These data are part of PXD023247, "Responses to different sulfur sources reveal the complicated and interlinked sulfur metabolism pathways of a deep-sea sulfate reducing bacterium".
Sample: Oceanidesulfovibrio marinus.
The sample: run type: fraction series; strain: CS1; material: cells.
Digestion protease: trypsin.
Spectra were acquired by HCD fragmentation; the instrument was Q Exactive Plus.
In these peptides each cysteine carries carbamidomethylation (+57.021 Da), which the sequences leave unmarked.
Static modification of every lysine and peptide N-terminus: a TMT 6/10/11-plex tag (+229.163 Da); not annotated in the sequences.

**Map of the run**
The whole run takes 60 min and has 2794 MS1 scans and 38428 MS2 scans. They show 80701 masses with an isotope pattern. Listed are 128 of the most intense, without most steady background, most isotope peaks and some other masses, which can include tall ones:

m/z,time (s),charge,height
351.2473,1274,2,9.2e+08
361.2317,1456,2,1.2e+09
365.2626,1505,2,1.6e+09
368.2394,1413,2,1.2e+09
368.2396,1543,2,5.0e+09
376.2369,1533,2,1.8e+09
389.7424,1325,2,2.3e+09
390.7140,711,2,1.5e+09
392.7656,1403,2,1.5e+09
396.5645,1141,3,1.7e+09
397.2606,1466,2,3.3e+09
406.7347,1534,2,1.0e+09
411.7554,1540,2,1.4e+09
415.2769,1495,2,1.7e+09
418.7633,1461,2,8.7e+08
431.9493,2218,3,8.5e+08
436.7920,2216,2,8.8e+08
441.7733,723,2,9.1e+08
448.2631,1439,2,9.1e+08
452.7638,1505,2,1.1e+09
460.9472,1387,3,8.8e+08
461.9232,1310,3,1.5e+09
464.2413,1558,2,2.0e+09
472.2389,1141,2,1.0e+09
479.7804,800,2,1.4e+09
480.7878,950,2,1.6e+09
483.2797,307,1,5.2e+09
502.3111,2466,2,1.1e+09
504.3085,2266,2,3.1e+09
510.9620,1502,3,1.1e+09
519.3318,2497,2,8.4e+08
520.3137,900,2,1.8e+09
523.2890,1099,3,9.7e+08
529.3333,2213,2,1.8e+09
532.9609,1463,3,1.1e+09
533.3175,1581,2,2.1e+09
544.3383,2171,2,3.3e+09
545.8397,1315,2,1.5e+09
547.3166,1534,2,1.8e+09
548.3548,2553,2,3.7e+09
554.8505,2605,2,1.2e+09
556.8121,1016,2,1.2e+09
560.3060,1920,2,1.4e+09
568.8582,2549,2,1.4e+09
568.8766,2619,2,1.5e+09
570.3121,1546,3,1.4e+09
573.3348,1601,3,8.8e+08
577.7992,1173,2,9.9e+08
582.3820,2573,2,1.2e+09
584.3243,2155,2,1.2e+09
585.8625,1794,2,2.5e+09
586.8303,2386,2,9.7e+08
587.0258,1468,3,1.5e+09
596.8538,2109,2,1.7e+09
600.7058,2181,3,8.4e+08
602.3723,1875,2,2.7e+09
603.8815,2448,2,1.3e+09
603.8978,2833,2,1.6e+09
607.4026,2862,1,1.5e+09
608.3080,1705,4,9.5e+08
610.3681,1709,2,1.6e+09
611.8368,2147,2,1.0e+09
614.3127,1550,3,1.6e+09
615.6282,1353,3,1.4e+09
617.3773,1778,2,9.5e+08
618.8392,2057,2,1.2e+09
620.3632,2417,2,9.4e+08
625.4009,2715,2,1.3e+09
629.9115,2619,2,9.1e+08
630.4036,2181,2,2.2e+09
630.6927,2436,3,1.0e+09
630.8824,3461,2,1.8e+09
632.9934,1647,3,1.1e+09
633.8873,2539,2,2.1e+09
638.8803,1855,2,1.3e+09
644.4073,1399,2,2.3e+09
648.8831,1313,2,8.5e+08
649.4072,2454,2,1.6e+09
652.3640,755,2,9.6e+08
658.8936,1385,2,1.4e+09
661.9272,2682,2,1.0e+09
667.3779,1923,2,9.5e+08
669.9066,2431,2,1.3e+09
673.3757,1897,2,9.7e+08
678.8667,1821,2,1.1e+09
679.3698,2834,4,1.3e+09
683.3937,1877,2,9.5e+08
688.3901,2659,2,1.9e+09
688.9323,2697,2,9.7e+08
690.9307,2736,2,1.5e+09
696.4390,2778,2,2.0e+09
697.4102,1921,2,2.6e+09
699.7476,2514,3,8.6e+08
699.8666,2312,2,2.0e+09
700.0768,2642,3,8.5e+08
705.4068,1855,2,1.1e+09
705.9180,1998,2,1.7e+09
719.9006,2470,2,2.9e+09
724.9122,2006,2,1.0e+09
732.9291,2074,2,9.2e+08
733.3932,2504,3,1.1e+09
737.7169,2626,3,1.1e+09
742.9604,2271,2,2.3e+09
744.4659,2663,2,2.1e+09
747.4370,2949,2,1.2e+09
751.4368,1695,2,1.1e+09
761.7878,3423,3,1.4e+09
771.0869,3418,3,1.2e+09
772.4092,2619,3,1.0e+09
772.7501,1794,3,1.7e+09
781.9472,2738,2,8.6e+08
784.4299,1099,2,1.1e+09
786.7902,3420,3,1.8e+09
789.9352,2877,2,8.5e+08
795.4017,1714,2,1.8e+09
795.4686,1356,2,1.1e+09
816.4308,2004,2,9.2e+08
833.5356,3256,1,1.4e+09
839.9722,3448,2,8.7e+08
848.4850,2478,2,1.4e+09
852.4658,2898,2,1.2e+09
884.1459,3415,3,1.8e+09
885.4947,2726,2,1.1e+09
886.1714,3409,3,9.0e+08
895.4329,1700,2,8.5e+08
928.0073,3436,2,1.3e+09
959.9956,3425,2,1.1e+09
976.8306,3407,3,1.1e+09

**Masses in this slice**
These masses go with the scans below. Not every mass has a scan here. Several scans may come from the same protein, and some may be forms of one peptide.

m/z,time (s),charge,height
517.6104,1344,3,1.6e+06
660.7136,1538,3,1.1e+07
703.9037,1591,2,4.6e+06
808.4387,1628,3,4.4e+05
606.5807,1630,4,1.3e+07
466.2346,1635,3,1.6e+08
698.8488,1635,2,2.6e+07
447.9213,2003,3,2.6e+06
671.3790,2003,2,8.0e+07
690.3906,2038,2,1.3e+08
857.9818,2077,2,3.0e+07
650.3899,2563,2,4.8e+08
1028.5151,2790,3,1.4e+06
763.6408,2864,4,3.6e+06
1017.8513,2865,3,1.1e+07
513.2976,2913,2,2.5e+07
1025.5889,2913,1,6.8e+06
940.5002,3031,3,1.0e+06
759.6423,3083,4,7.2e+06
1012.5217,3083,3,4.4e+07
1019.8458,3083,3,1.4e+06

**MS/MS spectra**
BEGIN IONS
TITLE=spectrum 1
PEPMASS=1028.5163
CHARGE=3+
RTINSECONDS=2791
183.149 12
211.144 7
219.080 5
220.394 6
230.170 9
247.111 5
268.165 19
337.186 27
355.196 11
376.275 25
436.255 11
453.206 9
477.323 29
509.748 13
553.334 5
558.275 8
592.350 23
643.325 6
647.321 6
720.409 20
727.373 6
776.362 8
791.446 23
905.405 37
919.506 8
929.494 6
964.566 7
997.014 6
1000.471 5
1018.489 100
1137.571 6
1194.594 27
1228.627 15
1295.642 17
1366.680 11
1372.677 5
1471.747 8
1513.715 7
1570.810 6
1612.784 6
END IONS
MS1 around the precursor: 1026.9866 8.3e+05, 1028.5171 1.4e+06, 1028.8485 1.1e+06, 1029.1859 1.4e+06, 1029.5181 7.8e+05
Interpretation: SSGGEEELPIGSVVM[+15.9949]ATGW[+31.9898]QAQDTK [0.90]
Interpreted peaks: 1018.489 [b8] | 905.405 [b7] | 477.323 [y2] | 1194.594 [y8] | 376.275 [y1] | 592.350 [y3] | 791.446 [y5] | 720.409 [y4] | 268.165 [internal PIG] | 1295.642 [y9] | 1228.627 [b10] | 183.149 [internal LP-CO] | 1366.680 [y10] | 355.196 [internal PIGS] | 230.170 [tag ion] | 776.362 [b6] | 1471.747 [b13] | 919.506 [y6] | 1513.715 [y11] | 211.144 [internal LP] | 1137.571 [y7] | 1570.810 [b14] | 647.321 [b5] | 1612.784 [y12] | 247.111 [internal VM[+15.9949]] | 1372.677 [b12] | 553.334 [internal PIGSVV] | 219.080 [internal M[+15.9949]A] | 1000.471 [b8-H2O]

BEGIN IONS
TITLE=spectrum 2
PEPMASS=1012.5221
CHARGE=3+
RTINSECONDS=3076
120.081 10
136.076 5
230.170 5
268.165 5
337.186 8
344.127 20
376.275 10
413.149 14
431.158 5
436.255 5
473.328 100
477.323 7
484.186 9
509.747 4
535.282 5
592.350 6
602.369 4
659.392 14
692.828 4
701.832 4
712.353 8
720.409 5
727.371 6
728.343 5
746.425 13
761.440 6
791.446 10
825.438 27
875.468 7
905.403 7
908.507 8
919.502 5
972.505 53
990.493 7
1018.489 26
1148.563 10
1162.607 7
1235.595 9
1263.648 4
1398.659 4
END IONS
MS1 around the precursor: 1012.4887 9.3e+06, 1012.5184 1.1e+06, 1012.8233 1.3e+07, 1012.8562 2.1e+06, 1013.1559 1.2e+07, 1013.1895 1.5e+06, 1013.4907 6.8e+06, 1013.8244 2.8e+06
Compared with scan 1, this peptide measures about 47.98 Da lighter. The peaks in common include scan 1's b7, b8, y1, y2, y3, y4, y5 and y6.
Interpretation: SSGGEEELPIGSVVMATGWQAQDTK [0.90]
Interpreted peaks: 1018.489 [b8] | 791.446 [y5] | 376.275 [y1] | 477.323 [y2] | 1162.607 [y8] | 905.403 [b7] | 990.493 [a8] | 592.350 [y3] | 230.170 [tag ion] | 919.502 [y6] | 720.409 [y4] | 1263.648 [y9]

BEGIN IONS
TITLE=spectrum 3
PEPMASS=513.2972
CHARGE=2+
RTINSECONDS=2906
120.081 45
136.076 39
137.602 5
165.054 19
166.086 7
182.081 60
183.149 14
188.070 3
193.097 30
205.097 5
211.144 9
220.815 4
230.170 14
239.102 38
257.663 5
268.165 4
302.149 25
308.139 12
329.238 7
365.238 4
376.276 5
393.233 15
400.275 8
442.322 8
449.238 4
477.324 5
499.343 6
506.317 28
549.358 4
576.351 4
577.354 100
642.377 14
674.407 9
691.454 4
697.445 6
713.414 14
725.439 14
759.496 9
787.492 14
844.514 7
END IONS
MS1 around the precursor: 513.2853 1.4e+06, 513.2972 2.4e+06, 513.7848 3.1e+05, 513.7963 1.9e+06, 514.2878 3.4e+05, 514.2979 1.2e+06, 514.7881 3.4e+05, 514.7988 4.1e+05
Interpretation: YLAPLGY [0.99]
Interpreted peaks: 577.354 [b3] | 182.081 [y1] | 136.076 [Imm-Y] | 239.102 [y2] | 506.317 [b2] | 393.233 [b1] | 230.170 [tag ion] | 787.492 [b5] | 183.149 [internal PL-CO] | 759.496 [a5] | 211.144 [internal PL] | 674.407 [b4] | 844.514 [b6] | 449.238 [y4] | 268.165 [internal PLG] | 549.358 [a3] | 365.238 [a1]

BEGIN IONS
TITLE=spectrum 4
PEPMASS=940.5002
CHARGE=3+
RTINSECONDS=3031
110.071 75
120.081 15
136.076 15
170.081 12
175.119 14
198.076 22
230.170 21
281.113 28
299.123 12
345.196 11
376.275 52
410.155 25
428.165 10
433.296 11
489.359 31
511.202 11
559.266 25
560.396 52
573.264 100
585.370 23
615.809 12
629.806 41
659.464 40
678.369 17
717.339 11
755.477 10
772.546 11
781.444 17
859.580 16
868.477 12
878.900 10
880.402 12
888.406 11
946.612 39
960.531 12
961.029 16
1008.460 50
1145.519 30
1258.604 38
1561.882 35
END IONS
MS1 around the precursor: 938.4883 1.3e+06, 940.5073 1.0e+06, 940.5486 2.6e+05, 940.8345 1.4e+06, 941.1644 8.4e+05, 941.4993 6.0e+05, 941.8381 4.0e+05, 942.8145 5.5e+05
Interpretation: DWEGYQHLPMSNSVSSLVALK [0.99]
Interpreted peaks: 573.264 [b7(2+)] | 110.071 [Imm-H] | 560.396 [y3] | 376.275 [y1] | 1008.460 [b6] | 629.806 [b8(2+)] | 659.464 [y4] | 946.612 [y7] | 1258.604 [b8] | 1561.882 [y13] | 489.359 [y2] | 1145.519 [b7] | 230.170 [tag ion] | 781.444 [y13(2+)] | 859.580 [y6] | 136.076 [Imm-Y] | 880.402 [b5] | 772.546 [y5] | 717.339 [b4] | 345.196 [b1] | 878.900 [b13-H2O(2+)]

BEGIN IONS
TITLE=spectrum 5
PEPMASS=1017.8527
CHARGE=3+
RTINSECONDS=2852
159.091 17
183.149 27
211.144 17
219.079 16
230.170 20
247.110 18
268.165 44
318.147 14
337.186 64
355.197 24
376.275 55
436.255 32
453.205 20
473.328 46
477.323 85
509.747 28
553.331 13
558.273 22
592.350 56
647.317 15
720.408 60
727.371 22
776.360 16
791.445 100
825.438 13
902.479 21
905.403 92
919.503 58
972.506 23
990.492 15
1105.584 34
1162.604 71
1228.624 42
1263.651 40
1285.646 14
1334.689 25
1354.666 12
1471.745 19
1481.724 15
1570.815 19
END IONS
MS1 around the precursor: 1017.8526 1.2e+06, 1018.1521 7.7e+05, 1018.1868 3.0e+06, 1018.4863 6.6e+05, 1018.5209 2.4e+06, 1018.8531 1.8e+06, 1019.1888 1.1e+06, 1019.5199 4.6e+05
Against scan 2, this peptide measures about 15.99 Da heavier. The peaks in common include that scan's y1, y2, y3, y4, y5, y6, y8 and y9.
Interpretation: SSGGEEELPIGSVVM[+15.9949]ATGWQAQDTK [0.99]
Interpreted peaks: 791.445 [y5] | 905.403 [b7] | 477.323 [y2] | 1162.604 [y8] | 720.408 [y4] | 919.503 [y6] | 592.350 [y3] | 376.275 [y1] | 268.165 [internal PIG] | 1228.624 [b10] | 1263.651 [y9] | 1105.584 [y7] | 183.149 [internal LP-CO] | 1334.689 [y10] | 355.197 [internal PIGS] | 902.479 [y6-NH3] | 230.170 [tag ion] | 1471.745 [b13] | 1570.815 [b14] | 247.110 [internal VM[+15.9949]] | 159.091 [Imm-W] | 211.144 [internal LP] | 219.079 [internal M[+15.9949]A] | 776.360 [b6] | 647.317 [b5] | 1481.724 [y11] | 318.147 [internal VM[+15.9949]A] | 1285.646 [b11] | 553.331 [internal PIGSVV] | 1354.666 [b12-H2O]

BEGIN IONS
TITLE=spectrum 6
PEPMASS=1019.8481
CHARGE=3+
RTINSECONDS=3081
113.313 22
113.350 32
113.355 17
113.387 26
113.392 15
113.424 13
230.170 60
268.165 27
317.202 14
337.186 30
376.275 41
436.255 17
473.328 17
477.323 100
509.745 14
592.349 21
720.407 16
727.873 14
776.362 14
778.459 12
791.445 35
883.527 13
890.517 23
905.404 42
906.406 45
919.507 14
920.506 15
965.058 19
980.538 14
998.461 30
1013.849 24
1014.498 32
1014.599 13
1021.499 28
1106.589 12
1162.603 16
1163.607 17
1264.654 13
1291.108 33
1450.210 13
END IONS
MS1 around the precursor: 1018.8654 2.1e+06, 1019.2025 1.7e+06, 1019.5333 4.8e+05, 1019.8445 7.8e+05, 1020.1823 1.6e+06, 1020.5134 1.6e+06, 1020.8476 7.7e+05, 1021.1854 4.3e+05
Interpretation: no confident match

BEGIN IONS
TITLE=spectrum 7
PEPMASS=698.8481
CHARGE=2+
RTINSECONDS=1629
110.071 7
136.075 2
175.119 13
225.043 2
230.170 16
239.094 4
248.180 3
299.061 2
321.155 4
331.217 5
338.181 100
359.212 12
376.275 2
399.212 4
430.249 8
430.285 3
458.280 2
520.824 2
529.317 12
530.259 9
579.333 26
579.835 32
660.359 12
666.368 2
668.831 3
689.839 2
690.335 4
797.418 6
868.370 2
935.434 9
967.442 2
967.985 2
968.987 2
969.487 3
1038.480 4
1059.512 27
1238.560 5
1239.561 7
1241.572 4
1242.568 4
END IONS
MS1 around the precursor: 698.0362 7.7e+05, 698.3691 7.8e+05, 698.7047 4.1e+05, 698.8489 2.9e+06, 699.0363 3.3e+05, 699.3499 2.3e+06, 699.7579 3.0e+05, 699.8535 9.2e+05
Interpretation: EAVMHFDYR [0.99]
Interpreted peaks: 338.181 [y2] | 1059.512 [b7] | 230.170 [tag ion] | 175.119 [y1] | 660.359 [b4] | 359.212 [b1] | 529.317 [b3] | 530.259 [b7(2+)] | 430.249 [b2] | 110.071 [Imm-H] | 797.418 [b5] | 331.217 [a1] | 399.212 [b5(2+)] | 1038.480 [y8] | 321.155 [y2-NH3] | 690.335 [precursor-NH3(2+)] | 136.075 [Imm-Y] | 868.370 [y6] | 689.839 [precursor-H2O(2+)] | 967.442 [y7]

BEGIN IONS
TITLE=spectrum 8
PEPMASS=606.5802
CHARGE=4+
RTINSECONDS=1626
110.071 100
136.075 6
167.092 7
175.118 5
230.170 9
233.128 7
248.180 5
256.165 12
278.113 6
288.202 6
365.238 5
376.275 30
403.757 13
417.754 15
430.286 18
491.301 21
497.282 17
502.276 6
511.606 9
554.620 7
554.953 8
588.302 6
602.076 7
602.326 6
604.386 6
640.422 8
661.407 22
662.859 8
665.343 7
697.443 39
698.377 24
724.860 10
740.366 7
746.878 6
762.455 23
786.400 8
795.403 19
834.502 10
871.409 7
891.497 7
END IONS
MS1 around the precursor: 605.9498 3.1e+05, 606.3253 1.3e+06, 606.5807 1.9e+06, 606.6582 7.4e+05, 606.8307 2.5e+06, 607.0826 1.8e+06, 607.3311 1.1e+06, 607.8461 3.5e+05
Interpretation: TVPLGHPYTEAHETGLDK [0.99]
Interpreted peaks: 110.071 [Imm-H] | 697.443 [b5] | 376.275 [y1] | 698.377 [b11(2+)] | 762.455 [y5] | 661.407 [y4] | 491.301 [y2] | 795.403 [y12(2+)] | 430.286 [b2] | 417.754 [b6(2+)] | 834.502 [b6] | 230.170 [tag ion] | 511.606 [b12(3+)] | 786.400 [y12-H2O(2+)] | 662.859 [b10(2+)] | 640.422 [b4] | 554.953 [b13(3+) M+1] | 891.497 [y6] | 665.343 [y10(2+)] | 602.076 [precursor-H2O(4+)] | 554.620 [b13(3+)] | 604.386 [y3] | 588.302 [b14(3+)] | 136.075 [Imm-Y] | 502.276 [internal PLGHP] | 746.878 [y11(2+)] | 602.326 [precursor-NH3(4+)]

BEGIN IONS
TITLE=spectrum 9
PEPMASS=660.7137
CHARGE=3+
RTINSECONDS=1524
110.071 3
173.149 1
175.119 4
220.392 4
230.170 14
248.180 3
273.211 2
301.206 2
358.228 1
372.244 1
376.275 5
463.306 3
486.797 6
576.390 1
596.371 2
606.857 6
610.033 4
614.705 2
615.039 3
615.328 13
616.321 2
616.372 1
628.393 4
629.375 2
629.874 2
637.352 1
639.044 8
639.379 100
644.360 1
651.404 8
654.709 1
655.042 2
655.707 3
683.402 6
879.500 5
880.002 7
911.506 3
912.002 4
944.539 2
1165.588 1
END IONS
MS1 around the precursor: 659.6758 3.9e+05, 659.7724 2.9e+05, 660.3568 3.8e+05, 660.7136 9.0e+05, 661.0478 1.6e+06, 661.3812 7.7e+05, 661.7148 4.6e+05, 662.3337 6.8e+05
Interpretation: AAQDKPGM[+15.9949]MLSK [0.90] or AAQDKPGMM[+15.9949]LSK [0.10]
The peaks do not settle the modification site.
Interpreted peaks for the first candidate: 639.379 [precursor-CH4SO(3+)] | 230.170 [tag ion] | 615.328 [b4] | 651.404 [y8-CH4SO(2+)] | 486.797 [b5(2+)] | 683.402 [y8(2+)] | 376.275 [y1] | 463.306 [y2] | 301.206 [b1] | 655.042 [precursor-NH3(3+)] | 944.539 [y7-CH4SO] | 273.211 [a1] | 372.244 [b2] | 637.352 [b8(2+)] | 654.709 [precursor-H2O(3+)] | 576.390 [y3]

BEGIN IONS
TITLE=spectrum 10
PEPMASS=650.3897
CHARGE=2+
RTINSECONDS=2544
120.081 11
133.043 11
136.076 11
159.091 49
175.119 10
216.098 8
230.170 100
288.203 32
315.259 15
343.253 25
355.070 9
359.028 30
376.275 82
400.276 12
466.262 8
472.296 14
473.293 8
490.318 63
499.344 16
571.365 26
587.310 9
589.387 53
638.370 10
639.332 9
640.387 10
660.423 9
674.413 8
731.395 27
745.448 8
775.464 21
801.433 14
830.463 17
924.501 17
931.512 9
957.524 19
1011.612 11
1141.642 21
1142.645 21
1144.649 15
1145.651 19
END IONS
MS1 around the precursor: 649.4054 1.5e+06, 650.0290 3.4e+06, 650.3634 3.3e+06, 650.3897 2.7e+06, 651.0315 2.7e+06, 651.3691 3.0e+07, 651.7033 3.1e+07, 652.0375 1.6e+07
Interpretation: IGVYFDK [0.99]
Interpreted peaks: 230.170 [tag ion] | 376.275 [y1] | 343.253 [b1] | 957.524 [y6] | 924.501 [b6] | 499.344 [b3] | 315.259 [a1] | 801.433 [y4] | 400.276 [b2] | 136.076 [Imm-Y] | 120.081 [Imm-F] | 638.370 [y3] | 473.293 [y2-H2O]

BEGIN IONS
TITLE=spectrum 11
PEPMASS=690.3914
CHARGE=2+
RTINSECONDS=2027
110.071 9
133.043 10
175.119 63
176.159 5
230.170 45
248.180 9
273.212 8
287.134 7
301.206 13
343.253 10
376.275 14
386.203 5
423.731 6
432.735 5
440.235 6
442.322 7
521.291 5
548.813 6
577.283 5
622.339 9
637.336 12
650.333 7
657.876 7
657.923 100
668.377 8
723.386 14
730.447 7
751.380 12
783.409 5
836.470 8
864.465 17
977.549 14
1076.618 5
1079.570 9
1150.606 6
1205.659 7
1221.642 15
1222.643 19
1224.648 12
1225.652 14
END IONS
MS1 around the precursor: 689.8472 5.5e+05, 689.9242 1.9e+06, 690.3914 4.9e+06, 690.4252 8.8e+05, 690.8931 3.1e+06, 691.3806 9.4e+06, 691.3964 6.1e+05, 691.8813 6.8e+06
Interpretation: AGYETILVER [0.99]
Interpreted peaks: 175.119 [y1] | 230.170 [tag ion] | 864.465 [b6] | 977.549 [b7] | 723.386 [a5] | 301.206 [b1] | 751.380 [b5] | 622.339 [a4] | 1079.570 [y9] | 273.212 [a1] | 836.470 [a6] | 650.333 [b4] | 1205.659 [b9] | 287.134 [y2-NH3] | 730.447 [y6] | 1076.618 [b8] | 521.291 [b3] | 386.203 [y3-NH3]

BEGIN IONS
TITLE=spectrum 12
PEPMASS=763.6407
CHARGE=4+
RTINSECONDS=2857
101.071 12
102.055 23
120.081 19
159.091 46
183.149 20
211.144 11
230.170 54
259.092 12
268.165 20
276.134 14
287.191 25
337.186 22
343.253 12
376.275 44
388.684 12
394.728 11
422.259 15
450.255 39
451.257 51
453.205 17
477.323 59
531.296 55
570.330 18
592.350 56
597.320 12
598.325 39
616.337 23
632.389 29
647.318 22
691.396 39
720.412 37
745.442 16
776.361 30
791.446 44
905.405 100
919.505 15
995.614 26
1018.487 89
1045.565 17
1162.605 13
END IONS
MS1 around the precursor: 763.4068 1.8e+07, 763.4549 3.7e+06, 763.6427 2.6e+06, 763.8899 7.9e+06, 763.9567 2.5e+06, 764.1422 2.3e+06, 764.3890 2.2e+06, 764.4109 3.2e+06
The same neutral mass as scan 5, at another charge and at about the same time. Recurring here: scan 5's b7, y1, y2, y3, y4, y5, y6 and y8.
Interpretation: SSGGEEELPIGSVVM[+15.9949]ATGWQAQDTK [0.90]
Interpreted peaks: 905.405 [b7] | 1018.487 [b8] | 477.323 [y2] | 592.350 [y3] | 230.170 [tag ion] | 159.091 [Imm-W] | 791.446 [y5] | 376.275 [y1] | 720.412 [y4] | 776.361 [b6] | 102.055 [Imm-E] | 647.318 [b5] | 268.165 [internal PIG] | 183.149 [internal LP-CO] | 919.505 [y6] | 1162.605 [y8] | 101.071 [Imm-Q] | 259.092 [internal EE] | 211.144 [internal LP]

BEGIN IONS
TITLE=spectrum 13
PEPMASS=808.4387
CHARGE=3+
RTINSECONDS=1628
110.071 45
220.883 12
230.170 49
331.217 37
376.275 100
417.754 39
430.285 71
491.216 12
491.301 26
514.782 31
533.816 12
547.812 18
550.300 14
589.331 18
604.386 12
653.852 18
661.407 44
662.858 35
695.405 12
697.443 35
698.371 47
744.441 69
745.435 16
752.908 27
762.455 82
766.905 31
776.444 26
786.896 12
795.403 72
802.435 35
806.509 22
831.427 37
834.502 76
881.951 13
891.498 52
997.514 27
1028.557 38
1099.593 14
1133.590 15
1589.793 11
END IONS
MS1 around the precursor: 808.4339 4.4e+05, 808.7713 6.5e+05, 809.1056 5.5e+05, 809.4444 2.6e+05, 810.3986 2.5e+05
Same neutral mass as scan 8, at another charge and at about the same time. Shared peaks include scan 8's b11(2+), y1, y2, y3, y4, y5, y6 and y12(2+).
Interpretation: TVPLGHPYTEAHETGLDK [0.99]
Interpreted peaks: 376.275 [y1] | 762.455 [y5] | 834.502 [b6] | 795.403 [y12(2+)] | 430.285 [b2] | 744.441 [y5-H2O] | 891.498 [y6] | 230.170 [tag ion] | 698.371 [b11(2+)] | 110.071 [Imm-H] | 661.407 [y4] | 417.754 [b6(2+)] | 1028.557 [y7] | 831.427 [b13(2+)] | 331.217 [b1] | 802.435 [precursor-H2O(3+)] | 697.443 [b5] | 662.858 [b10(2+)] | 514.782 [y7(2+)] | 766.905 [b12(2+)] | 997.514 [y16(2+)] | 491.301 [y2] | 806.509 [a6] | 653.852 [b10-H2O(2+)] | 589.331 [b9-H2O(2+)] | 547.812 [b8(2+)] | 745.435 [y5-NH3] | 550.300 [y8(2+)] | 1099.593 [y8] | 881.951 [b14(2+)] | 604.386 [y3] | 491.216 [internal PYTE] | 786.896 [y12-NH3(2+)] | 1589.793 [y12]

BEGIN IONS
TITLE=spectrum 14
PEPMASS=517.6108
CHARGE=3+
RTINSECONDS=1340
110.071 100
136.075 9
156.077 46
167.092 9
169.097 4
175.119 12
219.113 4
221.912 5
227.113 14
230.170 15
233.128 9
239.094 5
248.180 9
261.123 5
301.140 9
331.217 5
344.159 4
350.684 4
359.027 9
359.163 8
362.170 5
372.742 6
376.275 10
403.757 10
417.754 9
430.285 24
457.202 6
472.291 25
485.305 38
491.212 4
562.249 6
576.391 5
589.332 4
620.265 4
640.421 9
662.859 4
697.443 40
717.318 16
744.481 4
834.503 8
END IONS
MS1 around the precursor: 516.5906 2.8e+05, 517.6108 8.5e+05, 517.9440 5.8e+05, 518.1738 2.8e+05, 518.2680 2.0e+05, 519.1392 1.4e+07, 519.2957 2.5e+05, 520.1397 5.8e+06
Against scan 8, the neutral mass is about 872.48 Da lighter. Recurring here: scan 8's b2, b4, b5, b6, b6(2+) and b10(2+). Moved by the same mass, divided by the ion's charge: scan 8's y12(2+) to 359.163 (y6(2+) here).
Interpretation: TVPLGHPYTEAH [0.99]
Interpreted peaks: 110.071 [Imm-H] | 156.077 [y1] | 697.443 [b5] | 430.285 [b2] | 717.318 [y6] | 230.170 [tag ion] | 227.113 [y2] | 233.128 [internal PY-CO] | 417.754 [b6(2+)] | 136.075 [Imm-Y] | 640.421 [b4] | 359.163 [y6(2+)] | 834.503 [b6] | 562.249 [internal PYTEA] | 457.202 [y4] | 261.123 [internal PY] | 362.170 [internal PYT] | 331.217 [b1] | 620.265 [y5] | 344.159 [internal PYT-H2O] | 491.212 [internal PYTE] | 662.859 [b10(2+)] | 589.332 [b9-H2O(2+)]

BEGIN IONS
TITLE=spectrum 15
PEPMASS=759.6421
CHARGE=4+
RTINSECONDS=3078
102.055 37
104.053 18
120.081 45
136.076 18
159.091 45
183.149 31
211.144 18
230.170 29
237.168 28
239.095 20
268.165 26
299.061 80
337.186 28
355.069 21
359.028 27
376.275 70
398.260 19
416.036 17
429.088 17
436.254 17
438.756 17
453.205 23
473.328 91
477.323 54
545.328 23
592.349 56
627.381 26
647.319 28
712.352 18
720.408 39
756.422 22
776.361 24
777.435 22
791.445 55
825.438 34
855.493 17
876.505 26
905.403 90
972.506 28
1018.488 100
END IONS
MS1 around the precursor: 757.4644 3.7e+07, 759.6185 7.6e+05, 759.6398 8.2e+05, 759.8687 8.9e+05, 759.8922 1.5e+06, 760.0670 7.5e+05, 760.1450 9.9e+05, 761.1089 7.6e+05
Same neutral mass as scan 2, in a different charge state and at about the same time. Recurring here: that scan's b7, b8, y1, y2, y3, y4 and y5.
Interpretation: SSGGEEELPIGSVVMATGWQAQDTK [0.90]
Interpreted peaks: 1018.488 [b8] | 905.403 [b7] | 376.275 [y1] | 592.349 [y3] | 791.445 [y5] | 477.323 [y2] | 159.091 [Imm-W] | 720.408 [y4] | 102.055 [Imm-E] | 183.149 [internal LP-CO] | 230.170 [tag ion] | 647.319 [b5] | 268.165 [internal PIG] | 776.361 [b6] | 211.144 [internal LP] | 104.053 [Imm-M]

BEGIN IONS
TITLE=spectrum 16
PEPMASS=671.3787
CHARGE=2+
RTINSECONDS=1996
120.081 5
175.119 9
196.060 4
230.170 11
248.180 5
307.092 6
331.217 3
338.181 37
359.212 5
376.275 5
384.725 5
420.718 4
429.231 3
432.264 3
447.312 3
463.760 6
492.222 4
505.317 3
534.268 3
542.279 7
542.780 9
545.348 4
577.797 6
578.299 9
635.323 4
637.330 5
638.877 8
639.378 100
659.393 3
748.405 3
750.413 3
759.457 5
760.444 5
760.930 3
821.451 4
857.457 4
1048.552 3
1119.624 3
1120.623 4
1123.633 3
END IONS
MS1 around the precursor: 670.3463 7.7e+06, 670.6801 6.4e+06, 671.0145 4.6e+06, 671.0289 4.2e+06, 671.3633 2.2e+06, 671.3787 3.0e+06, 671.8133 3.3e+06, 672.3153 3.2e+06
Interpretation: EFELM[+15.9949]AK [0.90]
Interpreted peaks: 639.378 [precursor-CH4SO(2+)] | 230.170 [tag ion] | 120.081 [Imm-F] | 359.212 [b1] | 376.275 [y1] | 635.323 [b3] | 331.217 [a1] | 447.312 [y2] | 748.405 [b4]

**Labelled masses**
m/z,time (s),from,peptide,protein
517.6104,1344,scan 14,TVPLGHPYTEAH,Hydrogenase iron-sulfur subunit (A0ABX6NEY9)
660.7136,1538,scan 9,AAQDKPGM[+15.9949]MLSK (site uncertain),Hydrogenase iron-sulfur subunit (A0ABX6NEY9)
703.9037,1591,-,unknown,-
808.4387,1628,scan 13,TVPLGHPYTEAHETGLDK,Hydrogenase iron-sulfur subunit (A0ABX6NEY9)
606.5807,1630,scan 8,TVPLGHPYTEAHETGLDK,Hydrogenase iron-sulfur subunit (A0ABX6NEY9)
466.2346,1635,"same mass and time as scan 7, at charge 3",EAVMHFDYR,Hydrogenase iron-sulfur subunit (A0ABX6NEY9)
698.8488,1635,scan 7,EAVMHFDYR,Hydrogenase iron-sulfur subunit (A0ABX6NEY9)
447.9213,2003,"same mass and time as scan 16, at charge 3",EFELM[+15.9949]AK,Hydrogenase iron-sulfur subunit (A0ABX6NEY9)
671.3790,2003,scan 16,EFELM[+15.9949]AK,Hydrogenase iron-sulfur subunit (A0ABX6NEY9)
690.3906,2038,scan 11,AGYETILVER,Hydrogenase iron-sulfur subunit (A0ABX6NEY9)
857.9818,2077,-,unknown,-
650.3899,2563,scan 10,IGVYFDK,Hydrogenase iron-sulfur subunit (A0ABX6NEY9)
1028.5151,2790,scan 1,SSGGEEELPIGSVVM[+15.9949]ATGW[+31.9898]QAQDTK,Hydrogenase iron-sulfur subunit (A0ABX6NEY9)
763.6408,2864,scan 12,SSGGEEELPIGSVVM[+15.9949]ATGWQAQDTK,Hydrogenase iron-sulfur subunit (A0ABX6NEY9)
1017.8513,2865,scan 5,SSGGEEELPIGSVVM[+15.9949]ATGWQAQDTK,Hydrogenase iron-sulfur subunit (A0ABX6NEY9)
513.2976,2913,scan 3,YLAPLGY,Hydrogenase iron-sulfur subunit (A0ABX6NEY9)
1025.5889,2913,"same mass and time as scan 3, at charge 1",YLAPLGY,Hydrogenase iron-sulfur subunit (A0ABX6NEY9)
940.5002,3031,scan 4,DWEGYQHLPMSNSVSSLVALK,Hydrogenase iron-sulfur subunit (A0ABX6NEY9)
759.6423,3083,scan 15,SSGGEEELPIGSVVMATGWQAQDTK,Hydrogenase iron-sulfur subunit (A0ABX6NEY9)
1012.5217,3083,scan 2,SSGGEEELPIGSVVMATGWQAQDTK,Hydrogenase iron-sulfur subunit (A0ABX6NEY9)
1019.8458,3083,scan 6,unknown,-

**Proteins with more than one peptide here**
- Scans 1, 2, 3, 4, 5, 7, 8, 9, 10, 11, 12, 13, 14, 15 and 16: 10 peptides of Hydrogenase iron-sulfur subunit (E8L03_09640, A0ABX6NEY9). These scans cover residues 5-11, 168-177, 191-208, 243-274, 285-291, 354-374, 407-418 and 464-472 of its 766 residues.